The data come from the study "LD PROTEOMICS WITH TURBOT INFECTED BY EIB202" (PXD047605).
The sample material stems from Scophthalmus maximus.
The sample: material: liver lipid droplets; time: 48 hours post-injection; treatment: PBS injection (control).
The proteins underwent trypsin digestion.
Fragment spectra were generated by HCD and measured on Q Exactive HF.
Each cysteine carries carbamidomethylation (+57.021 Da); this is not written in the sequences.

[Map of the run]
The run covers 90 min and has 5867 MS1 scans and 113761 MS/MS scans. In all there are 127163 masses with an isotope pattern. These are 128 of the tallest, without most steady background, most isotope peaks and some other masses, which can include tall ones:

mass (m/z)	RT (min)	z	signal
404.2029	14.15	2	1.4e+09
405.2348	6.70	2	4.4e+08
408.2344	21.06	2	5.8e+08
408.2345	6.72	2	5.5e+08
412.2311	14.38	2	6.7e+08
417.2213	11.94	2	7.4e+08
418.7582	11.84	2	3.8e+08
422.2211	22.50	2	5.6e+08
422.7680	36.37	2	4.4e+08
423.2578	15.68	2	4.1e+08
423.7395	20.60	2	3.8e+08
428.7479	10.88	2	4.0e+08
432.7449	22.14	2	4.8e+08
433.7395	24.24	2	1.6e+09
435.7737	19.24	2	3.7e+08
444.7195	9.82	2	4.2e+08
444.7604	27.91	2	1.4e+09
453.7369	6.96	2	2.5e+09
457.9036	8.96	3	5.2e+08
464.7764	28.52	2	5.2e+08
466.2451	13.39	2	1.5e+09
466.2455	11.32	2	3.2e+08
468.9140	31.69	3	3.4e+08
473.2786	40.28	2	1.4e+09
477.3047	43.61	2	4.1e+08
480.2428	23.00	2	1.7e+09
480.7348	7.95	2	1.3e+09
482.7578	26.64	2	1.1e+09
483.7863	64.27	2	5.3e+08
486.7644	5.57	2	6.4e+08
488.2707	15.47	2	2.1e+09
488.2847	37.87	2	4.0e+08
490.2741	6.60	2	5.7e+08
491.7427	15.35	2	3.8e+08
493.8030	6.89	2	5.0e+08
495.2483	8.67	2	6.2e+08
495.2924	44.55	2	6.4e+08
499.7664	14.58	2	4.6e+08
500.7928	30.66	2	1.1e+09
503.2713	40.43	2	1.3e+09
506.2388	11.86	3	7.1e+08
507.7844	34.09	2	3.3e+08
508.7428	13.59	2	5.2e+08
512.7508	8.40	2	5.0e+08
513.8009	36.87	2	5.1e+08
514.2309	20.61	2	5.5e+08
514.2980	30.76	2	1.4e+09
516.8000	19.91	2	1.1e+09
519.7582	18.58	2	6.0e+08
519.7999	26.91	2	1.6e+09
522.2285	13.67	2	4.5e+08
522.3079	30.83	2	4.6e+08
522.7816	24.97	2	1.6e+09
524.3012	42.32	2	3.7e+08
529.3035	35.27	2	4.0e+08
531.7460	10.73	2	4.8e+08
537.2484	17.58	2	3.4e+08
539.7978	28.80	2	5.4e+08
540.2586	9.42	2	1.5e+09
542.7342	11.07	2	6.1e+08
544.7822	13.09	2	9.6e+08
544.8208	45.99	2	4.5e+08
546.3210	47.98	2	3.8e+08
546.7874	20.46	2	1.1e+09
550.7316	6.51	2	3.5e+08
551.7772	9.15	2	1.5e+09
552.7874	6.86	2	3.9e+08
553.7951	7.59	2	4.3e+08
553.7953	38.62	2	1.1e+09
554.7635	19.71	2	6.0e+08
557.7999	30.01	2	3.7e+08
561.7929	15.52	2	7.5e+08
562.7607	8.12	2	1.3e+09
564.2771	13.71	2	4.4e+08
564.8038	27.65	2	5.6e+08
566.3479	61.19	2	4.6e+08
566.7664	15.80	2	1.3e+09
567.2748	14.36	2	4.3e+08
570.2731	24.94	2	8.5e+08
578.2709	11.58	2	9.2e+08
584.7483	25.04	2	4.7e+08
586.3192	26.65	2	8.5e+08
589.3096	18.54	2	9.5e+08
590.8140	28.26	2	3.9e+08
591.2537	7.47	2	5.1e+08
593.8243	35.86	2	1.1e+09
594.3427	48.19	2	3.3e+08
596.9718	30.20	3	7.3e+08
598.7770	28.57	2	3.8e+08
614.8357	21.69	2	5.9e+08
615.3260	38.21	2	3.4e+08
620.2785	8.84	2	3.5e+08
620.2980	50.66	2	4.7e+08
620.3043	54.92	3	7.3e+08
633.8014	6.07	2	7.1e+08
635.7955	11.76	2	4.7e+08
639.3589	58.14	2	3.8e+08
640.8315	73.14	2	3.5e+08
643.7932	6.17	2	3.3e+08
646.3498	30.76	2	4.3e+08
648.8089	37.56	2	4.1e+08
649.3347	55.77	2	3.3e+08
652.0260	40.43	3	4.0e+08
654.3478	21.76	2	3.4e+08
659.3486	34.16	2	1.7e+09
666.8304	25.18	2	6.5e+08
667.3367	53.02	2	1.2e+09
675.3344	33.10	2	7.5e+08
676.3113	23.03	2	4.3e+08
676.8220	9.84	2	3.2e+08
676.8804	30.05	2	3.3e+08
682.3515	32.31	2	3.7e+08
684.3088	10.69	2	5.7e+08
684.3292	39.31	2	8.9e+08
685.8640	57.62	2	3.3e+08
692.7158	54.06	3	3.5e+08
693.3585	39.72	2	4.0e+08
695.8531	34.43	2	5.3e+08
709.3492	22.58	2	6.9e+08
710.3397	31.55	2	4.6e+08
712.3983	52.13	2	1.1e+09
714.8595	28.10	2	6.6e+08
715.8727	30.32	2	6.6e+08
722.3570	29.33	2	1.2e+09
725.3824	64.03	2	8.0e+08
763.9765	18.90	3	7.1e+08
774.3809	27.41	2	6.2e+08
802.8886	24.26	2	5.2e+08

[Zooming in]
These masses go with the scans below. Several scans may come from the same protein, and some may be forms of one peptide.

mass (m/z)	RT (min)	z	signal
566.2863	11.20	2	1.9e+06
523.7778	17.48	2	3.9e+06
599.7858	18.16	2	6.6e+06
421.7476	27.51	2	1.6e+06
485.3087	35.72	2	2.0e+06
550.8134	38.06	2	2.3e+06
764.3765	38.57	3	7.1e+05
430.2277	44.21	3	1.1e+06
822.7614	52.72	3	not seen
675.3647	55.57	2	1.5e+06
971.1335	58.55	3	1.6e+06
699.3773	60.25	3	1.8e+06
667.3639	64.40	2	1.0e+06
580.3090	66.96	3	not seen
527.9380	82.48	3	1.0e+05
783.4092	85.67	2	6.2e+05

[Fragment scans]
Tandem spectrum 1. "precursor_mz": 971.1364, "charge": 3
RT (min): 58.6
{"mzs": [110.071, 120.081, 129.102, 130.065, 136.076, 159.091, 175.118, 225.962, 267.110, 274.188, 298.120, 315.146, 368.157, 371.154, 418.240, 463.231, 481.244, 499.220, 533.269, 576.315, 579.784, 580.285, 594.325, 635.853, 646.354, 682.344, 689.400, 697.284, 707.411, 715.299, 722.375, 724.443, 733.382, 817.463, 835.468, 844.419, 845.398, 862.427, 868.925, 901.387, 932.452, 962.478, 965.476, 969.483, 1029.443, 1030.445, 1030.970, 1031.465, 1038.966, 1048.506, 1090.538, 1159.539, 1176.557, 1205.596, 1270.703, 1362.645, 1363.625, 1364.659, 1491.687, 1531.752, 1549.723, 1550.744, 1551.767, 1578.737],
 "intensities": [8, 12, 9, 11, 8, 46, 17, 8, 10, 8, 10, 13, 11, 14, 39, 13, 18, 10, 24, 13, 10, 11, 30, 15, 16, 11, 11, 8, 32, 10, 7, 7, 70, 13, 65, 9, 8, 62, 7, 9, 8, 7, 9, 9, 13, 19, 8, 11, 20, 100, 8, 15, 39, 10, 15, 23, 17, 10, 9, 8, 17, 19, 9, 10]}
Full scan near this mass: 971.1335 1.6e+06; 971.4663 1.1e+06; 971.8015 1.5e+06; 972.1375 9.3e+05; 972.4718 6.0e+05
Candidates, best first:
  EHTLILQPSADQSEWQWESIDGSVR 0.99
Source protein: Endoplasmic reticulum transmembrane helix translocase (F2P81_015118, A0A6A4SKY5)
Explained peaks:
imm H 110.071
imm W 159.091
y1 175.118
b2 267.110
y2 274.188
int(WQ) 315.146
b3 368.157
int(PSAD) 371.154
y4 418.240
b4-H2O 463.231
b4 481.244
y5 533.269
b5-H2O 576.315
y10-H2O^2 579.784
y10-H2O^2 13C 580.285
b5 594.325
y6 646.354
b6-H2O 689.400
b6 707.411
y7 733.382
b7-H2O 817.463
b7 835.468
y8-H2O 844.419
y8-NH3 845.398
y8 862.427
b16^2 932.452
y18-NH3^2 1030.445
y18^2 1038.966
y9 1048.506
y20^2 1159.539
y10 1176.557
y11 1362.645
y12 1491.687
b14-H2O 1531.752
y13 1578.737

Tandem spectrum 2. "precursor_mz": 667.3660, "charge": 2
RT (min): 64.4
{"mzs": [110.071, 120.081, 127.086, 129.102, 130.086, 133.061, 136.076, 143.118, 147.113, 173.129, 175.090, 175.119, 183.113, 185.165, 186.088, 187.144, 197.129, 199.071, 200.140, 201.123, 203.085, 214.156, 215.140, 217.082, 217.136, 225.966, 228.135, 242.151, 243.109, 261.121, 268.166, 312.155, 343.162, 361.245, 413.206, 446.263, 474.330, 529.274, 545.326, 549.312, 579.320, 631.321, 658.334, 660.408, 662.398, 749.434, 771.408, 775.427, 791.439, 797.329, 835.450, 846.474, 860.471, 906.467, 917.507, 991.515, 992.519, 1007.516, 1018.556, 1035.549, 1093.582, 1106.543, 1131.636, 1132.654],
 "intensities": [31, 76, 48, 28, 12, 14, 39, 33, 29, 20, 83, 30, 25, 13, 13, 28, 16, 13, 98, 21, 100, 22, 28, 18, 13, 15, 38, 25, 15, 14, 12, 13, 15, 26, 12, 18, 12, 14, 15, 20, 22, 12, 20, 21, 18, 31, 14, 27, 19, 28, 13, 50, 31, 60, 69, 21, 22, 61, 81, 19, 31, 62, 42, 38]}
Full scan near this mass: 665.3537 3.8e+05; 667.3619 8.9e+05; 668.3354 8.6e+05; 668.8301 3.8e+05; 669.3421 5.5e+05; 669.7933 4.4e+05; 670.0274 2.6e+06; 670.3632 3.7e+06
Candidates, best first:
  AMLTAADWILTK 0.99
Source protein: Endoplasmic reticulum transmembrane helix translocase (F2P81_015118, A0A6A4SKY5)
Explained peaks:
y1-H2O 129.102
y1-NH3 130.086
y1 147.113
a2 175.090
b2 203.085
y3 361.245
y4 474.330
y5 660.408
y6 775.427
y7 846.474
y8 917.507
y9 1018.556
y10 1131.636

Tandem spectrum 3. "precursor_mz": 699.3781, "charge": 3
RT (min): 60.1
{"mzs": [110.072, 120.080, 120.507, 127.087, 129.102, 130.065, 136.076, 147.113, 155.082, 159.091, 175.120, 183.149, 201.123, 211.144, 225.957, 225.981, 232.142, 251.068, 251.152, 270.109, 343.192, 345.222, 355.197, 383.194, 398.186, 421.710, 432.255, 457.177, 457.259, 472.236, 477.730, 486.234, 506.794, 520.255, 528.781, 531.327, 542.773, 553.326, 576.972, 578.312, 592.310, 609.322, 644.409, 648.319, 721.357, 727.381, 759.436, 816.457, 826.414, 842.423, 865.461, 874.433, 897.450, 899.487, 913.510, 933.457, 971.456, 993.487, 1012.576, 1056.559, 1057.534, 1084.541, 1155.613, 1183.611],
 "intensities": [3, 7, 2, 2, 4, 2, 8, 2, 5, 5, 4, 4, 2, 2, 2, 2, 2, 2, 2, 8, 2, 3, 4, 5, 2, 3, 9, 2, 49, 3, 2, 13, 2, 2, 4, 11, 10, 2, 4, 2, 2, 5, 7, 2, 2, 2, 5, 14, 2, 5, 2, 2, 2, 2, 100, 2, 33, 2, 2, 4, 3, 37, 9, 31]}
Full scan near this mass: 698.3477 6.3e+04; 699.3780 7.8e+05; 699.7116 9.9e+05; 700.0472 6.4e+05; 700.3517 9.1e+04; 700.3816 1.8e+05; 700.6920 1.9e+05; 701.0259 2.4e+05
Candidates, best first:
  WRPISSDELVPGDIVSIGR 0.99
Source protein: Endoplasmic reticulum transmembrane helix translocase (F2P81_015118, A0A6A4SKY5)
Explained peaks:
int(PG-CO) 127.087
int(PG) 155.082
imm W 159.091
y1 175.120
int(PI-CO) 183.149
int(IS) 201.123
int(PI) 211.144
y2 232.142
int(PGD) 270.109
b2 343.192
y3 345.222
b6-H2O^2 355.197
int(PGDI) 383.194
b7^2 421.710
y4 432.255
y9^2 457.259
b8^2 486.234
y10^2 506.794
y5 531.327
b9^2 542.773
b4 553.326
b10^2 592.310
y6 644.409
b6 727.381
y7 759.436
y8 816.457
b7 842.423
y9 913.510
b8 971.456
y10 1012.576
b9 1084.541
a10 1155.613
b10 1183.611

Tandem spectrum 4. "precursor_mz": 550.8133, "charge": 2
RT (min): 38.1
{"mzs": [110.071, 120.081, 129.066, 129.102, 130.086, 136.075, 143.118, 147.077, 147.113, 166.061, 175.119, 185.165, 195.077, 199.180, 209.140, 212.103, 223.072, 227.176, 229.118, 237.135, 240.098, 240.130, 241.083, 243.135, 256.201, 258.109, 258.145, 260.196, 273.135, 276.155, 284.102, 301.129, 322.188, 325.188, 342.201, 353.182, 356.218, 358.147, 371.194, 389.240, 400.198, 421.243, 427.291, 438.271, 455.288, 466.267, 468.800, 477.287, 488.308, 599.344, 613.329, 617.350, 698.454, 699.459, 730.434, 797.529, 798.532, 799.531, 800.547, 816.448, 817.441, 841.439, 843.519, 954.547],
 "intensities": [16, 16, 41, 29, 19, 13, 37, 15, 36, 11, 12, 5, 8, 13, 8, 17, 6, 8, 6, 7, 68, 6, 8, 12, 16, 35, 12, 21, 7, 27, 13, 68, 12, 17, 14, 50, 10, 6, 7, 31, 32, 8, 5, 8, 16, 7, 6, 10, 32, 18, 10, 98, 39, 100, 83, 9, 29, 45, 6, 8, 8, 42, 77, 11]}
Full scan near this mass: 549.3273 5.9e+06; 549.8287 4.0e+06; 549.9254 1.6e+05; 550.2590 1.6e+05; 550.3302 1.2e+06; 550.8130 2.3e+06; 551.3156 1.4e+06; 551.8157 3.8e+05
Candidates, best first:
  EQLIEVIEK 0.99
Source protein: AP-3 complex subunit beta (AP3B1, A0A8D3CWL4)
Explained peaks:
y1-H2O 129.102
y1-NH3 130.086
y1 147.113
int(LI-CO) 199.180
int(LI) 227.176
int(EV) 229.118
b2-H2O 240.098
b2-NH3 241.083
int(IE) 243.135
b2 258.109
y2-H2O 258.145
y2 276.155
int(IEV) 342.201
b3-H2O 353.182
int(LIE) 356.218
b3 371.194
y3 389.240
int(LIEV) 455.288
b4-H2O 466.267
y8-H2O^2 477.287
y4 488.308
y5-H2O 599.344
y5 617.350
y6 730.434
y7 843.519
y8-NH3 954.547

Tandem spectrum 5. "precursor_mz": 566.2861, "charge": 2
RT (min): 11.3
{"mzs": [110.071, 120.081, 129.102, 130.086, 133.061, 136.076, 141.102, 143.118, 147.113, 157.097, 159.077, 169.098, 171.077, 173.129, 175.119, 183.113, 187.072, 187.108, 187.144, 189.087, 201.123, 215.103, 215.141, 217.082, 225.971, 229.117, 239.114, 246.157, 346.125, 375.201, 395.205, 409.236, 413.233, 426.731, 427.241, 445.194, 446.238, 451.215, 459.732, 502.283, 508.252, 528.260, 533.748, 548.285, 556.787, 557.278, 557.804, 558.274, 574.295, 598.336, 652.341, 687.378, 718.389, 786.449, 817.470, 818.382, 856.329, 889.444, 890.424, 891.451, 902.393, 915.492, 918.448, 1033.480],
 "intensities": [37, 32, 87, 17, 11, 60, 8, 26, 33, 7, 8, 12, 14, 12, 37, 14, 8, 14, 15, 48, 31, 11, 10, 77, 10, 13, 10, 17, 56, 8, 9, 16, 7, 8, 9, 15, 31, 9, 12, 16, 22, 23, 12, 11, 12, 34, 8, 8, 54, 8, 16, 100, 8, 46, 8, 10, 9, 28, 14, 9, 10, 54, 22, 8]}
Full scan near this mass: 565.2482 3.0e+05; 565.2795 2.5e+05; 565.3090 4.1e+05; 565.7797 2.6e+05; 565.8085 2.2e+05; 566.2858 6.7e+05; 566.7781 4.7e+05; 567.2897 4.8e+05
Candidates, best first:
  SEEVLQAEAR 0.99
Source protein: Small ribosomal subunit protein mS25 (mrps25, A0A2U9BZV8)
Explained peaks:
y1 175.119
a2 189.087
int(EV-CO) 201.123
b2 217.082
int(EV) 229.117
y2 246.157
b3 346.125
y3 375.201
b4 445.194
y4 446.238
prec-H2O^2 557.278
b5 558.274
y5 574.295
y6 687.378
y7 786.449
y8 915.492

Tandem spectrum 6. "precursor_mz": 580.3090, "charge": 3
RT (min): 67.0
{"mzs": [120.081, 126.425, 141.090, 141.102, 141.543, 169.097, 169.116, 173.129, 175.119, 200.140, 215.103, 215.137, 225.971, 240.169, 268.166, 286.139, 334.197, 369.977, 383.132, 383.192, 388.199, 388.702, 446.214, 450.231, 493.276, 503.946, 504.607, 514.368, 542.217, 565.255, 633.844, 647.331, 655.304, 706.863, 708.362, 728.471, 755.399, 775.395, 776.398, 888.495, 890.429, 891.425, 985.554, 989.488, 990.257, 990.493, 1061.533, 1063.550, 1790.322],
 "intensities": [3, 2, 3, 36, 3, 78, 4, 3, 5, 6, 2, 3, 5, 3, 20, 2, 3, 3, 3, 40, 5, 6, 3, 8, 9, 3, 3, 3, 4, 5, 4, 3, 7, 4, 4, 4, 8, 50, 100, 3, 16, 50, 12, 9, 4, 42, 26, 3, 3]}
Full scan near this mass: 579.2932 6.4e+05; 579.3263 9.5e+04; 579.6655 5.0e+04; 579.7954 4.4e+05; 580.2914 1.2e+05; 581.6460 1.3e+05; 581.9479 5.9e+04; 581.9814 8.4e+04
Candidates, best first:
  SPQDNLVPCDVLLLR 0.90
Source protein: Endoplasmic reticulum transmembrane helix translocase (F2P81_015118, A0A6A4SKY5)
Explained peaks:
y1 175.119
y8^2 493.276
y4 514.368
b5 542.217
b6 655.304
y6 728.471
y7 888.495
y8 985.554

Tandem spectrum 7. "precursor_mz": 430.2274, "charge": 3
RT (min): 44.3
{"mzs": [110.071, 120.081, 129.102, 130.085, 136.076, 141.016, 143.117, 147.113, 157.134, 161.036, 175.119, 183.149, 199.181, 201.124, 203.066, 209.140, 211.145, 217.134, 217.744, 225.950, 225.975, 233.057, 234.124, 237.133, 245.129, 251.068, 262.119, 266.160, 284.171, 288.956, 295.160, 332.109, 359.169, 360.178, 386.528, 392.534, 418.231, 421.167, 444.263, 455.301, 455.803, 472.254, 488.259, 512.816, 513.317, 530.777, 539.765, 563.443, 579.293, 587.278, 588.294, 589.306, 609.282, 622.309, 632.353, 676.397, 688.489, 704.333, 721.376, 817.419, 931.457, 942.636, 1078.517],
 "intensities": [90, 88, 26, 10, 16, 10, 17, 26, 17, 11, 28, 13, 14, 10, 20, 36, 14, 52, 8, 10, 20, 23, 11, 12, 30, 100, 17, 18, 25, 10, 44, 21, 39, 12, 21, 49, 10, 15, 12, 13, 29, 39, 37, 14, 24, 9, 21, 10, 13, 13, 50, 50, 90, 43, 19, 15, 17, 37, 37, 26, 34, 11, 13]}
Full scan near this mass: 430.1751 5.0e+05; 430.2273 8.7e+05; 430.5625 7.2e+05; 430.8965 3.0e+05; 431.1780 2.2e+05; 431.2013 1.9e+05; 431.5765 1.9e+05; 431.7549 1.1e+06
Candidates, best first:
  LPFNLDTGFHK 0.99
Source protein: SRA stem-loop interacting RNA binding protein (SLIRP, A0A8D3ANR8)
Explained peaks:
imm H 110.071
imm F 120.081
y1-H2O 129.102
y1-NH3 130.085
y1 147.113
a2 183.149
b2 211.145
y2-H2O 266.160
y2 284.171
y5^2 295.160
int(PFN) 359.169
y9^3 360.178
y10^3 392.534
b4 472.254
y4 488.259
y9^2 539.765
y10-H2O^2 579.293
int(PFNLD) 587.278
y10^2 588.294
y5 589.306
y6 704.333
y7 817.419
y8 931.457
y9 1078.517

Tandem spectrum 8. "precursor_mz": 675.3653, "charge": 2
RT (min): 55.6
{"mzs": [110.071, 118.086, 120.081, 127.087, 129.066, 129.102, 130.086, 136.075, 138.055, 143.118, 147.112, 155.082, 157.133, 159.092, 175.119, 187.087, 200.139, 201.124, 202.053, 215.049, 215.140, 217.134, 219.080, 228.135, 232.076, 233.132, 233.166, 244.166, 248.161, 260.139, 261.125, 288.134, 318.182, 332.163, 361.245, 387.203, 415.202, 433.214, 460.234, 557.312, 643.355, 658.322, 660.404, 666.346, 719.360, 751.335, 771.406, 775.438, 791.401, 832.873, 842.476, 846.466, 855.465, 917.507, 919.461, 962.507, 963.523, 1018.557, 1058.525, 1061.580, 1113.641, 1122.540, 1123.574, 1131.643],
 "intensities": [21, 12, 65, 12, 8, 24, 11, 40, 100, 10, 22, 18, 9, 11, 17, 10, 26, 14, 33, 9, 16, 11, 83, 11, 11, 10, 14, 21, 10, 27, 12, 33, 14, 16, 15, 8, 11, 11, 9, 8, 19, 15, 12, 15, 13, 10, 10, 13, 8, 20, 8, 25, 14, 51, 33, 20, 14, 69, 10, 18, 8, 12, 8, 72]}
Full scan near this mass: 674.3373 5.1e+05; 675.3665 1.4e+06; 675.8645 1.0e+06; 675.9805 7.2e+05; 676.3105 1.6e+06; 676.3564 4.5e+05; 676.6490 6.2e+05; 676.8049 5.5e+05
Against scan 2, this peptide measures about 16.00 Da heavier. Shared peaks include that scan's y1, y3, y5, y6, y7, y8, y9 and y10. Shifted by that mass: scan 2's b2 to 219.080.
Candidates, best first:
  AM[Oxidation]LTAADWILTK 0.90
Source protein: Endoplasmic reticulum transmembrane helix translocase (F2P81_015118, A0A6A4SKY5)
Explained peaks:
y1-H2O 129.102
y1-NH3 130.086
y1 147.112
b2-CH4SO 155.082
imm W 159.092
b2 219.080
y2 248.161
b3 332.163
y3 361.245
b4-H2O 415.202
b4 433.214
y10-H2O^2 557.312
y5 660.404
prec-H2O^2 666.346
y6 775.438
y7 846.466
y8 917.507
y9 1018.557
y10-H2O 1113.641
y10 1131.643

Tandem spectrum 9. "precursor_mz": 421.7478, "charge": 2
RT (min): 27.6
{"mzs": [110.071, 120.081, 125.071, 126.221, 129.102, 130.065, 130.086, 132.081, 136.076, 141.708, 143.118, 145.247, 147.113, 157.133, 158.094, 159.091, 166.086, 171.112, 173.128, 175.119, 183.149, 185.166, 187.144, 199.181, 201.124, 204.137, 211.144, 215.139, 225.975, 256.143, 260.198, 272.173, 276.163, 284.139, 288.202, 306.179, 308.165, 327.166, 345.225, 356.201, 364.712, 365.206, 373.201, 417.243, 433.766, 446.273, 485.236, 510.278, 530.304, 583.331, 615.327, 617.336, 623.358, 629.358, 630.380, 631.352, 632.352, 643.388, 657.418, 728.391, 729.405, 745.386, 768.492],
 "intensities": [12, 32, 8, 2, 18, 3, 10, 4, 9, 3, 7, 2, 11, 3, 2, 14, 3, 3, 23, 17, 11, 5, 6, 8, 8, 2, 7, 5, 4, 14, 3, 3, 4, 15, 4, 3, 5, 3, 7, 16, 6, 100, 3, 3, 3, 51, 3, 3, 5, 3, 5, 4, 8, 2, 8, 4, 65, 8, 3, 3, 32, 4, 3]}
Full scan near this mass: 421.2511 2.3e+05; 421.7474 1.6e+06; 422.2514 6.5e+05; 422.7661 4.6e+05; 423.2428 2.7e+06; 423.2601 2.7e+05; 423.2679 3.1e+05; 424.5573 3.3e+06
Candidates, best first:
  IPWTVAR 0.90
Source protein: SRA stem-loop interacting RNA binding protein (SLIRP, A0A8D3ANR8)
Explained peaks:
int(VA-CO) 143.118
y1-NH3 158.094
imm W 159.091
int(VA) 171.112
int(TV-CO) 173.128
y1 175.119
a2 183.149
int(TV) 201.124
b2 211.144
int(PW-CO) 256.143
int(PW) 284.139
y5-NH3^2 308.165
y3 345.225
y6-H2O^2 356.201
y6^2 365.206
y4 446.273
y5-NH3 615.327
y5 632.352
y6 729.405

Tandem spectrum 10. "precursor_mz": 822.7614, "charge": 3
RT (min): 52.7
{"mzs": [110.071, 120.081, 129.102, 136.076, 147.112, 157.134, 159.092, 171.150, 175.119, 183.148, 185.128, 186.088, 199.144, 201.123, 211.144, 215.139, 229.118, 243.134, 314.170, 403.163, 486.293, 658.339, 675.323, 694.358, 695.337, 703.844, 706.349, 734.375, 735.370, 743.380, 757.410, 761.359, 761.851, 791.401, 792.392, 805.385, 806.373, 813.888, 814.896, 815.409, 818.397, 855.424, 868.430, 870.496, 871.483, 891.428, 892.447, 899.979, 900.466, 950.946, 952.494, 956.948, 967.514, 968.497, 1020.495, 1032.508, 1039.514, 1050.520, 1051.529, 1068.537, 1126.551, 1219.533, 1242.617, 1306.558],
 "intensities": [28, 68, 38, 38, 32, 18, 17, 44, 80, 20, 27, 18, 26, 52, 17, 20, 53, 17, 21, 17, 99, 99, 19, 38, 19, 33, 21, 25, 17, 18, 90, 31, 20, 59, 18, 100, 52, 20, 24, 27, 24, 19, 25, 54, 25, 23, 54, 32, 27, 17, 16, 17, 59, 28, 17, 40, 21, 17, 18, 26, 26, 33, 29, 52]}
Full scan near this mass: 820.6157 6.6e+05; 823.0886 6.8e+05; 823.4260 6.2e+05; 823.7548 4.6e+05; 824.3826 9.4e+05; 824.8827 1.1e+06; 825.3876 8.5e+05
Candidates, best first:
  VVATCHSLVTLDDGQLVGDPLEK 0.90
Source protein: Endoplasmic reticulum transmembrane helix translocase (F2P81_015118, A0A6A4SKY5)
Explained peaks:
imm H 110.071
y1-H2O 129.102
y1 147.112
a2 171.150
b2 199.144
y4 486.293
y6 658.339
b13^2 706.349
y7 757.410
y15-NH3^2 791.401
b16^2 855.424
b8 868.430
y8 870.496
y17^2 899.979
b9 967.514
y18^2 968.497
b20^2 1039.514
b10-H2O 1050.520
b10-H2O 13C 1051.529
b10 1068.537
Looks chimeric with: AGDALVGHPDVPLVSFTGSTATAQR [z=3] - y1 175.119, y7 734.375, y9 892.447, b11 1032.508, y11 1126.551

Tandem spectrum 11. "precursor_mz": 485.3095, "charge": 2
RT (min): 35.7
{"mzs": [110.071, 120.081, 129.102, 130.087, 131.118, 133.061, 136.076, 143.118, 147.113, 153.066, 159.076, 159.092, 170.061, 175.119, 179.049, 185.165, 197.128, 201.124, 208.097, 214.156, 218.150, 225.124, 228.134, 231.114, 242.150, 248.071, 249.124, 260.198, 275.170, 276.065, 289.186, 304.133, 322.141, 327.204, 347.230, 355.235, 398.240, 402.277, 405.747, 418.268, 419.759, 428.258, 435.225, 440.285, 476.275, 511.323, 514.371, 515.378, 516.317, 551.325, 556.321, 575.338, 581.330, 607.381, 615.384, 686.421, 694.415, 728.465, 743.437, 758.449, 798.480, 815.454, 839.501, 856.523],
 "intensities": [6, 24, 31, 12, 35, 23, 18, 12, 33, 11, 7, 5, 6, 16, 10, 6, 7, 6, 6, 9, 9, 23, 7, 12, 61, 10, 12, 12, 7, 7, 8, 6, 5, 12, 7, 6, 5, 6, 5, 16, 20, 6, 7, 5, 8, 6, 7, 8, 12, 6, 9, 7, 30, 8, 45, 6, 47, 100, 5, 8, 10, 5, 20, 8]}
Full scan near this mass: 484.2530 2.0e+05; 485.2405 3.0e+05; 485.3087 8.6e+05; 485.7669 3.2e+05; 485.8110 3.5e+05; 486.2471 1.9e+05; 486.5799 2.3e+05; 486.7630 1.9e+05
Candidates, best first:
  LQIVNLAAK 0.99
Source protein: AP-3 complex subunit beta (AP3B1, A0A8D3CWL4)
Explained peaks:
y1-H2O 129.102
y1-NH3 130.087
y1 147.113
y2-NH3 201.124
a2 214.156
y2 218.150
b2-NH3 225.124
b2 242.150
y3 289.186
int(IVN) 327.204
b3 355.235
int(VNLA) 398.240
int(IVNL) 440.285
y5 516.317
b5-NH3 551.325
y6 615.384
y7 728.465
y8-NH3 839.501
y8 856.523

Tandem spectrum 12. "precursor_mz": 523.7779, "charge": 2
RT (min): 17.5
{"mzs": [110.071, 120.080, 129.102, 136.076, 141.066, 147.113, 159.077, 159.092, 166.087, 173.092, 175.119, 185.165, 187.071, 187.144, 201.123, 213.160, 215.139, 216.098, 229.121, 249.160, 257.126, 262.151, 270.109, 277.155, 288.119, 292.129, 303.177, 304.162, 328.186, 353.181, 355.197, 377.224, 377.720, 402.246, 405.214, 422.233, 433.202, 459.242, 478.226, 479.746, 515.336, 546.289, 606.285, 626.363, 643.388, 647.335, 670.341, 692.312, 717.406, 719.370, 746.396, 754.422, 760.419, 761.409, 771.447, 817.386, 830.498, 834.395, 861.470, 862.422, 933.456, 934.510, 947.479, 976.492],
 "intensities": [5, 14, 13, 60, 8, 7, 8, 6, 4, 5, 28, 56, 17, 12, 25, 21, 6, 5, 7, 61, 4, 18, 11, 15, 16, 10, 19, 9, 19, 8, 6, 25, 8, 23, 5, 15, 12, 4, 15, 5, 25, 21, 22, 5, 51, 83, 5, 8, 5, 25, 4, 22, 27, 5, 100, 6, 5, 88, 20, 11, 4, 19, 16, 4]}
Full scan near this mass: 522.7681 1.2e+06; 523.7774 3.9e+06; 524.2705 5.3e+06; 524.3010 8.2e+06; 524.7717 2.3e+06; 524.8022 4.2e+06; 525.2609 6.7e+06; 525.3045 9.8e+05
Candidates, best first:
  VLDLQTDSR 0.99
Source protein: Endoplasmic reticulum transmembrane helix translocase (F2P81_015118, A0A6A4SKY5)
Explained peaks:
y1 175.119
a2 185.165
b2 213.160
y2 262.151
b3 328.186
y4 478.226
y5 606.285
y6 719.370
y7 834.395
y8 947.479

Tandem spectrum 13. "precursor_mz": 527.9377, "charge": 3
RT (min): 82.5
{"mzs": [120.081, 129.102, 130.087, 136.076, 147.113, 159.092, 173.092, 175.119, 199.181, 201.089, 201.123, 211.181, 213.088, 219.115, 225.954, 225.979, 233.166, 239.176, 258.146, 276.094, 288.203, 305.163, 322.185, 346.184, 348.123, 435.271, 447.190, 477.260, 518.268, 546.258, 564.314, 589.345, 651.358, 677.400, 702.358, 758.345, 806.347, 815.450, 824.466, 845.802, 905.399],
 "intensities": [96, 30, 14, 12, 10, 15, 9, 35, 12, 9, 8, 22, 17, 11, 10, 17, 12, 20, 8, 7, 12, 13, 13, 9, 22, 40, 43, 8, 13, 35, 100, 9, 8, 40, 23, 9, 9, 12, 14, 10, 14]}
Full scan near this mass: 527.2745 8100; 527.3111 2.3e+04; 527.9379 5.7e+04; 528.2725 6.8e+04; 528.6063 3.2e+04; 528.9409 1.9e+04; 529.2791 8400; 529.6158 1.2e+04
Candidates, best first:
  AEM[Oxidation]VVPDFLELFR 0.99
Source protein: Endoplasmic reticulum transmembrane helix translocase (F2P81_015118, A0A6A4SKY5)
Explained peaks:
imm F 120.081
a2 173.092
y1 175.119
b2 201.089
int(PD) 213.088
y2-NH3 305.163
y2 322.185
b3 348.123
y3 435.271
b4 447.190
b5 546.258
y4 564.314
y5 677.400
b7 758.345
y6 824.466
b8 905.399

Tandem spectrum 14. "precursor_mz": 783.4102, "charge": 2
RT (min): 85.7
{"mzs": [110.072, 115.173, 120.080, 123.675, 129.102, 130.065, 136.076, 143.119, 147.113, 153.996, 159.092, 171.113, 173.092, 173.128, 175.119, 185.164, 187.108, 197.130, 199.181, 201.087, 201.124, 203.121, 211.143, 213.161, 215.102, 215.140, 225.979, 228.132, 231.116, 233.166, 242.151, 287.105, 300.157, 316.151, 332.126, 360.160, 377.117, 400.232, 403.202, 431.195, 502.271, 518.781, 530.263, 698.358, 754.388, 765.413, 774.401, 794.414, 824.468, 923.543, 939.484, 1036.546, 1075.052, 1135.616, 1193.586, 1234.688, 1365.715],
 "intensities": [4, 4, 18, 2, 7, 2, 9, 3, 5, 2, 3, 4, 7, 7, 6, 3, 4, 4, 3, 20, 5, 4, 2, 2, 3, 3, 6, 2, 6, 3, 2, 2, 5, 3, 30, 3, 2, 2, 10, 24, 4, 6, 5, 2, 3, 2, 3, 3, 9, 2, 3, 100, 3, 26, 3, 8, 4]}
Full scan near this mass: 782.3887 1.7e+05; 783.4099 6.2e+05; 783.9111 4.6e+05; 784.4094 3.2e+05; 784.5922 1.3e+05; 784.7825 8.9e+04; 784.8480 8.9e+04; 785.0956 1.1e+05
Against scan 13, the neutral mass is about 15.99 Da lighter. Recurring here: that scan's b2, y1 and y6. Moved by the same mass: that scan's b4 to 431.195, b5 to 530.263.
Candidates, best first:
  AEMVVPDFLELFR 0.90
Source protein: Endoplasmic reticulum transmembrane helix translocase (F2P81_015118, A0A6A4SKY5)
Explained peaks:
imm F 120.080
a2 173.092
y1 175.119
int(VP) 197.130
b2 201.087
int(MV-CO) 203.121
int(MV) 231.116
b3 332.126
int(EMV) 360.160
a4 403.202
b4 431.195
a5 502.271
y8^2 518.781
b5 530.263
prec-H2O^2 774.401
y6 824.468
y7 939.484
y8 1036.546
y9 1135.616
y10 1234.688
y11 1365.715

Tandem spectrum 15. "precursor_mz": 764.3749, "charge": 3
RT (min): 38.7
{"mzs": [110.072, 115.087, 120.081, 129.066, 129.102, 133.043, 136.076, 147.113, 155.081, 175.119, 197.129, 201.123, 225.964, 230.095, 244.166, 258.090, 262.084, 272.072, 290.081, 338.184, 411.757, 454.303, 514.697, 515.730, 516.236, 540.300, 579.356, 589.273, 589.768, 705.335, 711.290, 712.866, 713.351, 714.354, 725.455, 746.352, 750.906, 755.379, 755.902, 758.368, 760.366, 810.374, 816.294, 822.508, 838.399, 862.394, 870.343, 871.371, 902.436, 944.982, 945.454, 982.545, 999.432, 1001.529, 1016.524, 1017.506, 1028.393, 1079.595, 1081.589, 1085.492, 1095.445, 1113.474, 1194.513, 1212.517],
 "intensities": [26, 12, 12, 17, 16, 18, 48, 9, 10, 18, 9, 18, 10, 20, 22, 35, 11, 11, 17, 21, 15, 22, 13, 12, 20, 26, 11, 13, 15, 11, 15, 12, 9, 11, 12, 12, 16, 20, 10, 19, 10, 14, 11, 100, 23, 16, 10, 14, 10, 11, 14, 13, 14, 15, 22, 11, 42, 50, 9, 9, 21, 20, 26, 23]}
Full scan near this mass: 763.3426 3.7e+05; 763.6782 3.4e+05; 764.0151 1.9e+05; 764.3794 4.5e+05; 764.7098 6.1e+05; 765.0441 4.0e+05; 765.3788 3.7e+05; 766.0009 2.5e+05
Candidates, best first:
  ECICEVHGQVPCPGITPLPK 0.99
Source protein: Small ribosomal subunit protein mS25 (mrps25, A0A2U9BZV8)
Explained peaks:
imm H 110.072
y1-H2O 129.102
imm C(cam) 133.043
y1 147.113
int(PG) 155.081
int(VP) 197.129
int(PC-CO) 230.095
y2 244.166
int(PC) 258.090
a2 262.084
b2-H2O 272.072
b2 290.081
y8^2 411.757
y4 454.303
y10^2 540.300
y7 725.455
y14^2 750.906
prec-H2O^3 758.368
y8 822.508
y17^2 944.982
y9 982.545
y18^2 1001.529
y10 1079.595
b9-H2O 1095.445
b10-H2O 1194.513
b10 1212.517

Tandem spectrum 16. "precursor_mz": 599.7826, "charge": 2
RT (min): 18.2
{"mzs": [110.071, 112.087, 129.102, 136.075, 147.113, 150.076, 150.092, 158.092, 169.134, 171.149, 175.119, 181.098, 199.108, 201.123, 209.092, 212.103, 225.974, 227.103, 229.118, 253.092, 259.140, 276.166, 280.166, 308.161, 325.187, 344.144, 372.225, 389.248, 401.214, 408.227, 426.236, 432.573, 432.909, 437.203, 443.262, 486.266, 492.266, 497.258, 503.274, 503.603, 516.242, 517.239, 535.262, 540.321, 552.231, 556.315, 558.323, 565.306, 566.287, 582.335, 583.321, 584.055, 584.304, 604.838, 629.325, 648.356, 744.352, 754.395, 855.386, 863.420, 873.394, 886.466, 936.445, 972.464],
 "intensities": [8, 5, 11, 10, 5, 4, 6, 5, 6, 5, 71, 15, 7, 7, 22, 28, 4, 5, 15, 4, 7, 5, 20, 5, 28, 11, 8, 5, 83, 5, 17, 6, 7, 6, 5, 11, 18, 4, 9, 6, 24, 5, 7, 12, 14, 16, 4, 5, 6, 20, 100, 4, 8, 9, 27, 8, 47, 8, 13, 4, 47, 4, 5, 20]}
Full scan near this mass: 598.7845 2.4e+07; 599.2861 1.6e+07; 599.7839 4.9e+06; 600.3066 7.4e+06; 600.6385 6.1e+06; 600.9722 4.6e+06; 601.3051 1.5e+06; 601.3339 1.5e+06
Candidates, best first:
  EPVEDLDPER 0.99
Source protein: Endoplasmic reticulum transmembrane helix translocase (F2P81_015118, A0A6A4SKY5)
Explained peaks:
imm R-NH3 112.087
y1-NH3 158.092
y1 175.119
a2 199.108
int(VE-CO) 201.123
b2-H2O 209.092
b2 227.103
int(VE) 229.118
b3-H2O 308.161
int(VED) 344.144
y3 401.214
y7^2 437.203
y4 516.242
y9^2 535.262
b5-H2O 552.231
y5 629.325
y6 744.352
y7-H2O 855.386
y7 873.394
y8 972.464

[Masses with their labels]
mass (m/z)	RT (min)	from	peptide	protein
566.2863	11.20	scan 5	SEEVLQAEAR	mrps25
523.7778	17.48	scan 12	VLDLQTDSR	Endoplasmic reticulum transmembrane helix translocase (A0A6A4SKY5)
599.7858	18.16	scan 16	EPVEDLDPER	Endoplasmic reticulum transmembrane helix translocase (A0A6A4SKY5)
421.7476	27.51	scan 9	IPWTVAR	SLIRP
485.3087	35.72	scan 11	LQIVNLAAK	AP3B1
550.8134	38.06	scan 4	EQLIEVIEK	AP3B1
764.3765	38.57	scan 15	ECICEVHGQVPCPGITPLPK	mrps25
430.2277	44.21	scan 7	LPFNLDTGFHK	SLIRP
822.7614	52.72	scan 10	VVATCHSLVTLDDGQLVGDPLEK	Endoplasmic reticulum transmembrane helix translocase (A0A6A4SKY5)
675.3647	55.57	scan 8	AM[Oxidation]LTAADWILTK	Endoplasmic reticulum transmembrane helix translocase (A0A6A4SKY5)
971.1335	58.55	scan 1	EHTLILQPSADQSEWQWESIDGSVR	Endoplasmic reticulum transmembrane helix translocase (A0A6A4SKY5)
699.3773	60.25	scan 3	WRPISSDELVPGDIVSIGR	Endoplasmic reticulum transmembrane helix translocase (A0A6A4SKY5)
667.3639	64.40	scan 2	AMLTAADWILTK	Endoplasmic reticulum transmembrane helix translocase (A0A6A4SKY5)
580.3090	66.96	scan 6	SPQDNLVPCDVLLLR	Endoplasmic reticulum transmembrane helix translocase (A0A6A4SKY5)
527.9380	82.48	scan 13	AEM[Oxidation]VVPDFLELFR	Endoplasmic reticulum transmembrane helix translocase (A0A6A4SKY5)
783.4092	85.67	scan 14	AEMVVPDFLELFR	Endoplasmic reticulum transmembrane helix translocase (A0A6A4SKY5)

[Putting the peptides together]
- Scans 1, 2, 3, 6, 8, 10, 12, 13, 14 and 16: 8 peptides of Endoplasmic reticulum transmembrane helix translocase (F2P81_015118, A0A6A4SKY5). These scans cover residues 186-198, 268-301, 321-339, 529-563 and 726-750 of its 1375 residues.
- Scans 4 and 11: 2 peptides of AP-3 complex subunit beta (AP3B1, A0A8D3CWL4). These scans cover residues 274-282 and 622-630 of its 1195 residues.
- Scans 5 and 15: 2 peptides of Small ribosomal subunit protein mS25 (mrps25, A0A2U9BZV8). These scans cover residues 109-118 and 138-157 of its 172 residues.
- Scans 7 and 9: 2 peptides of SRA stem-loop interacting RNA binding protein (SLIRP, A0A8D3ANR8). These scans cover residues 16-22 and 40-50 of its 104 residues.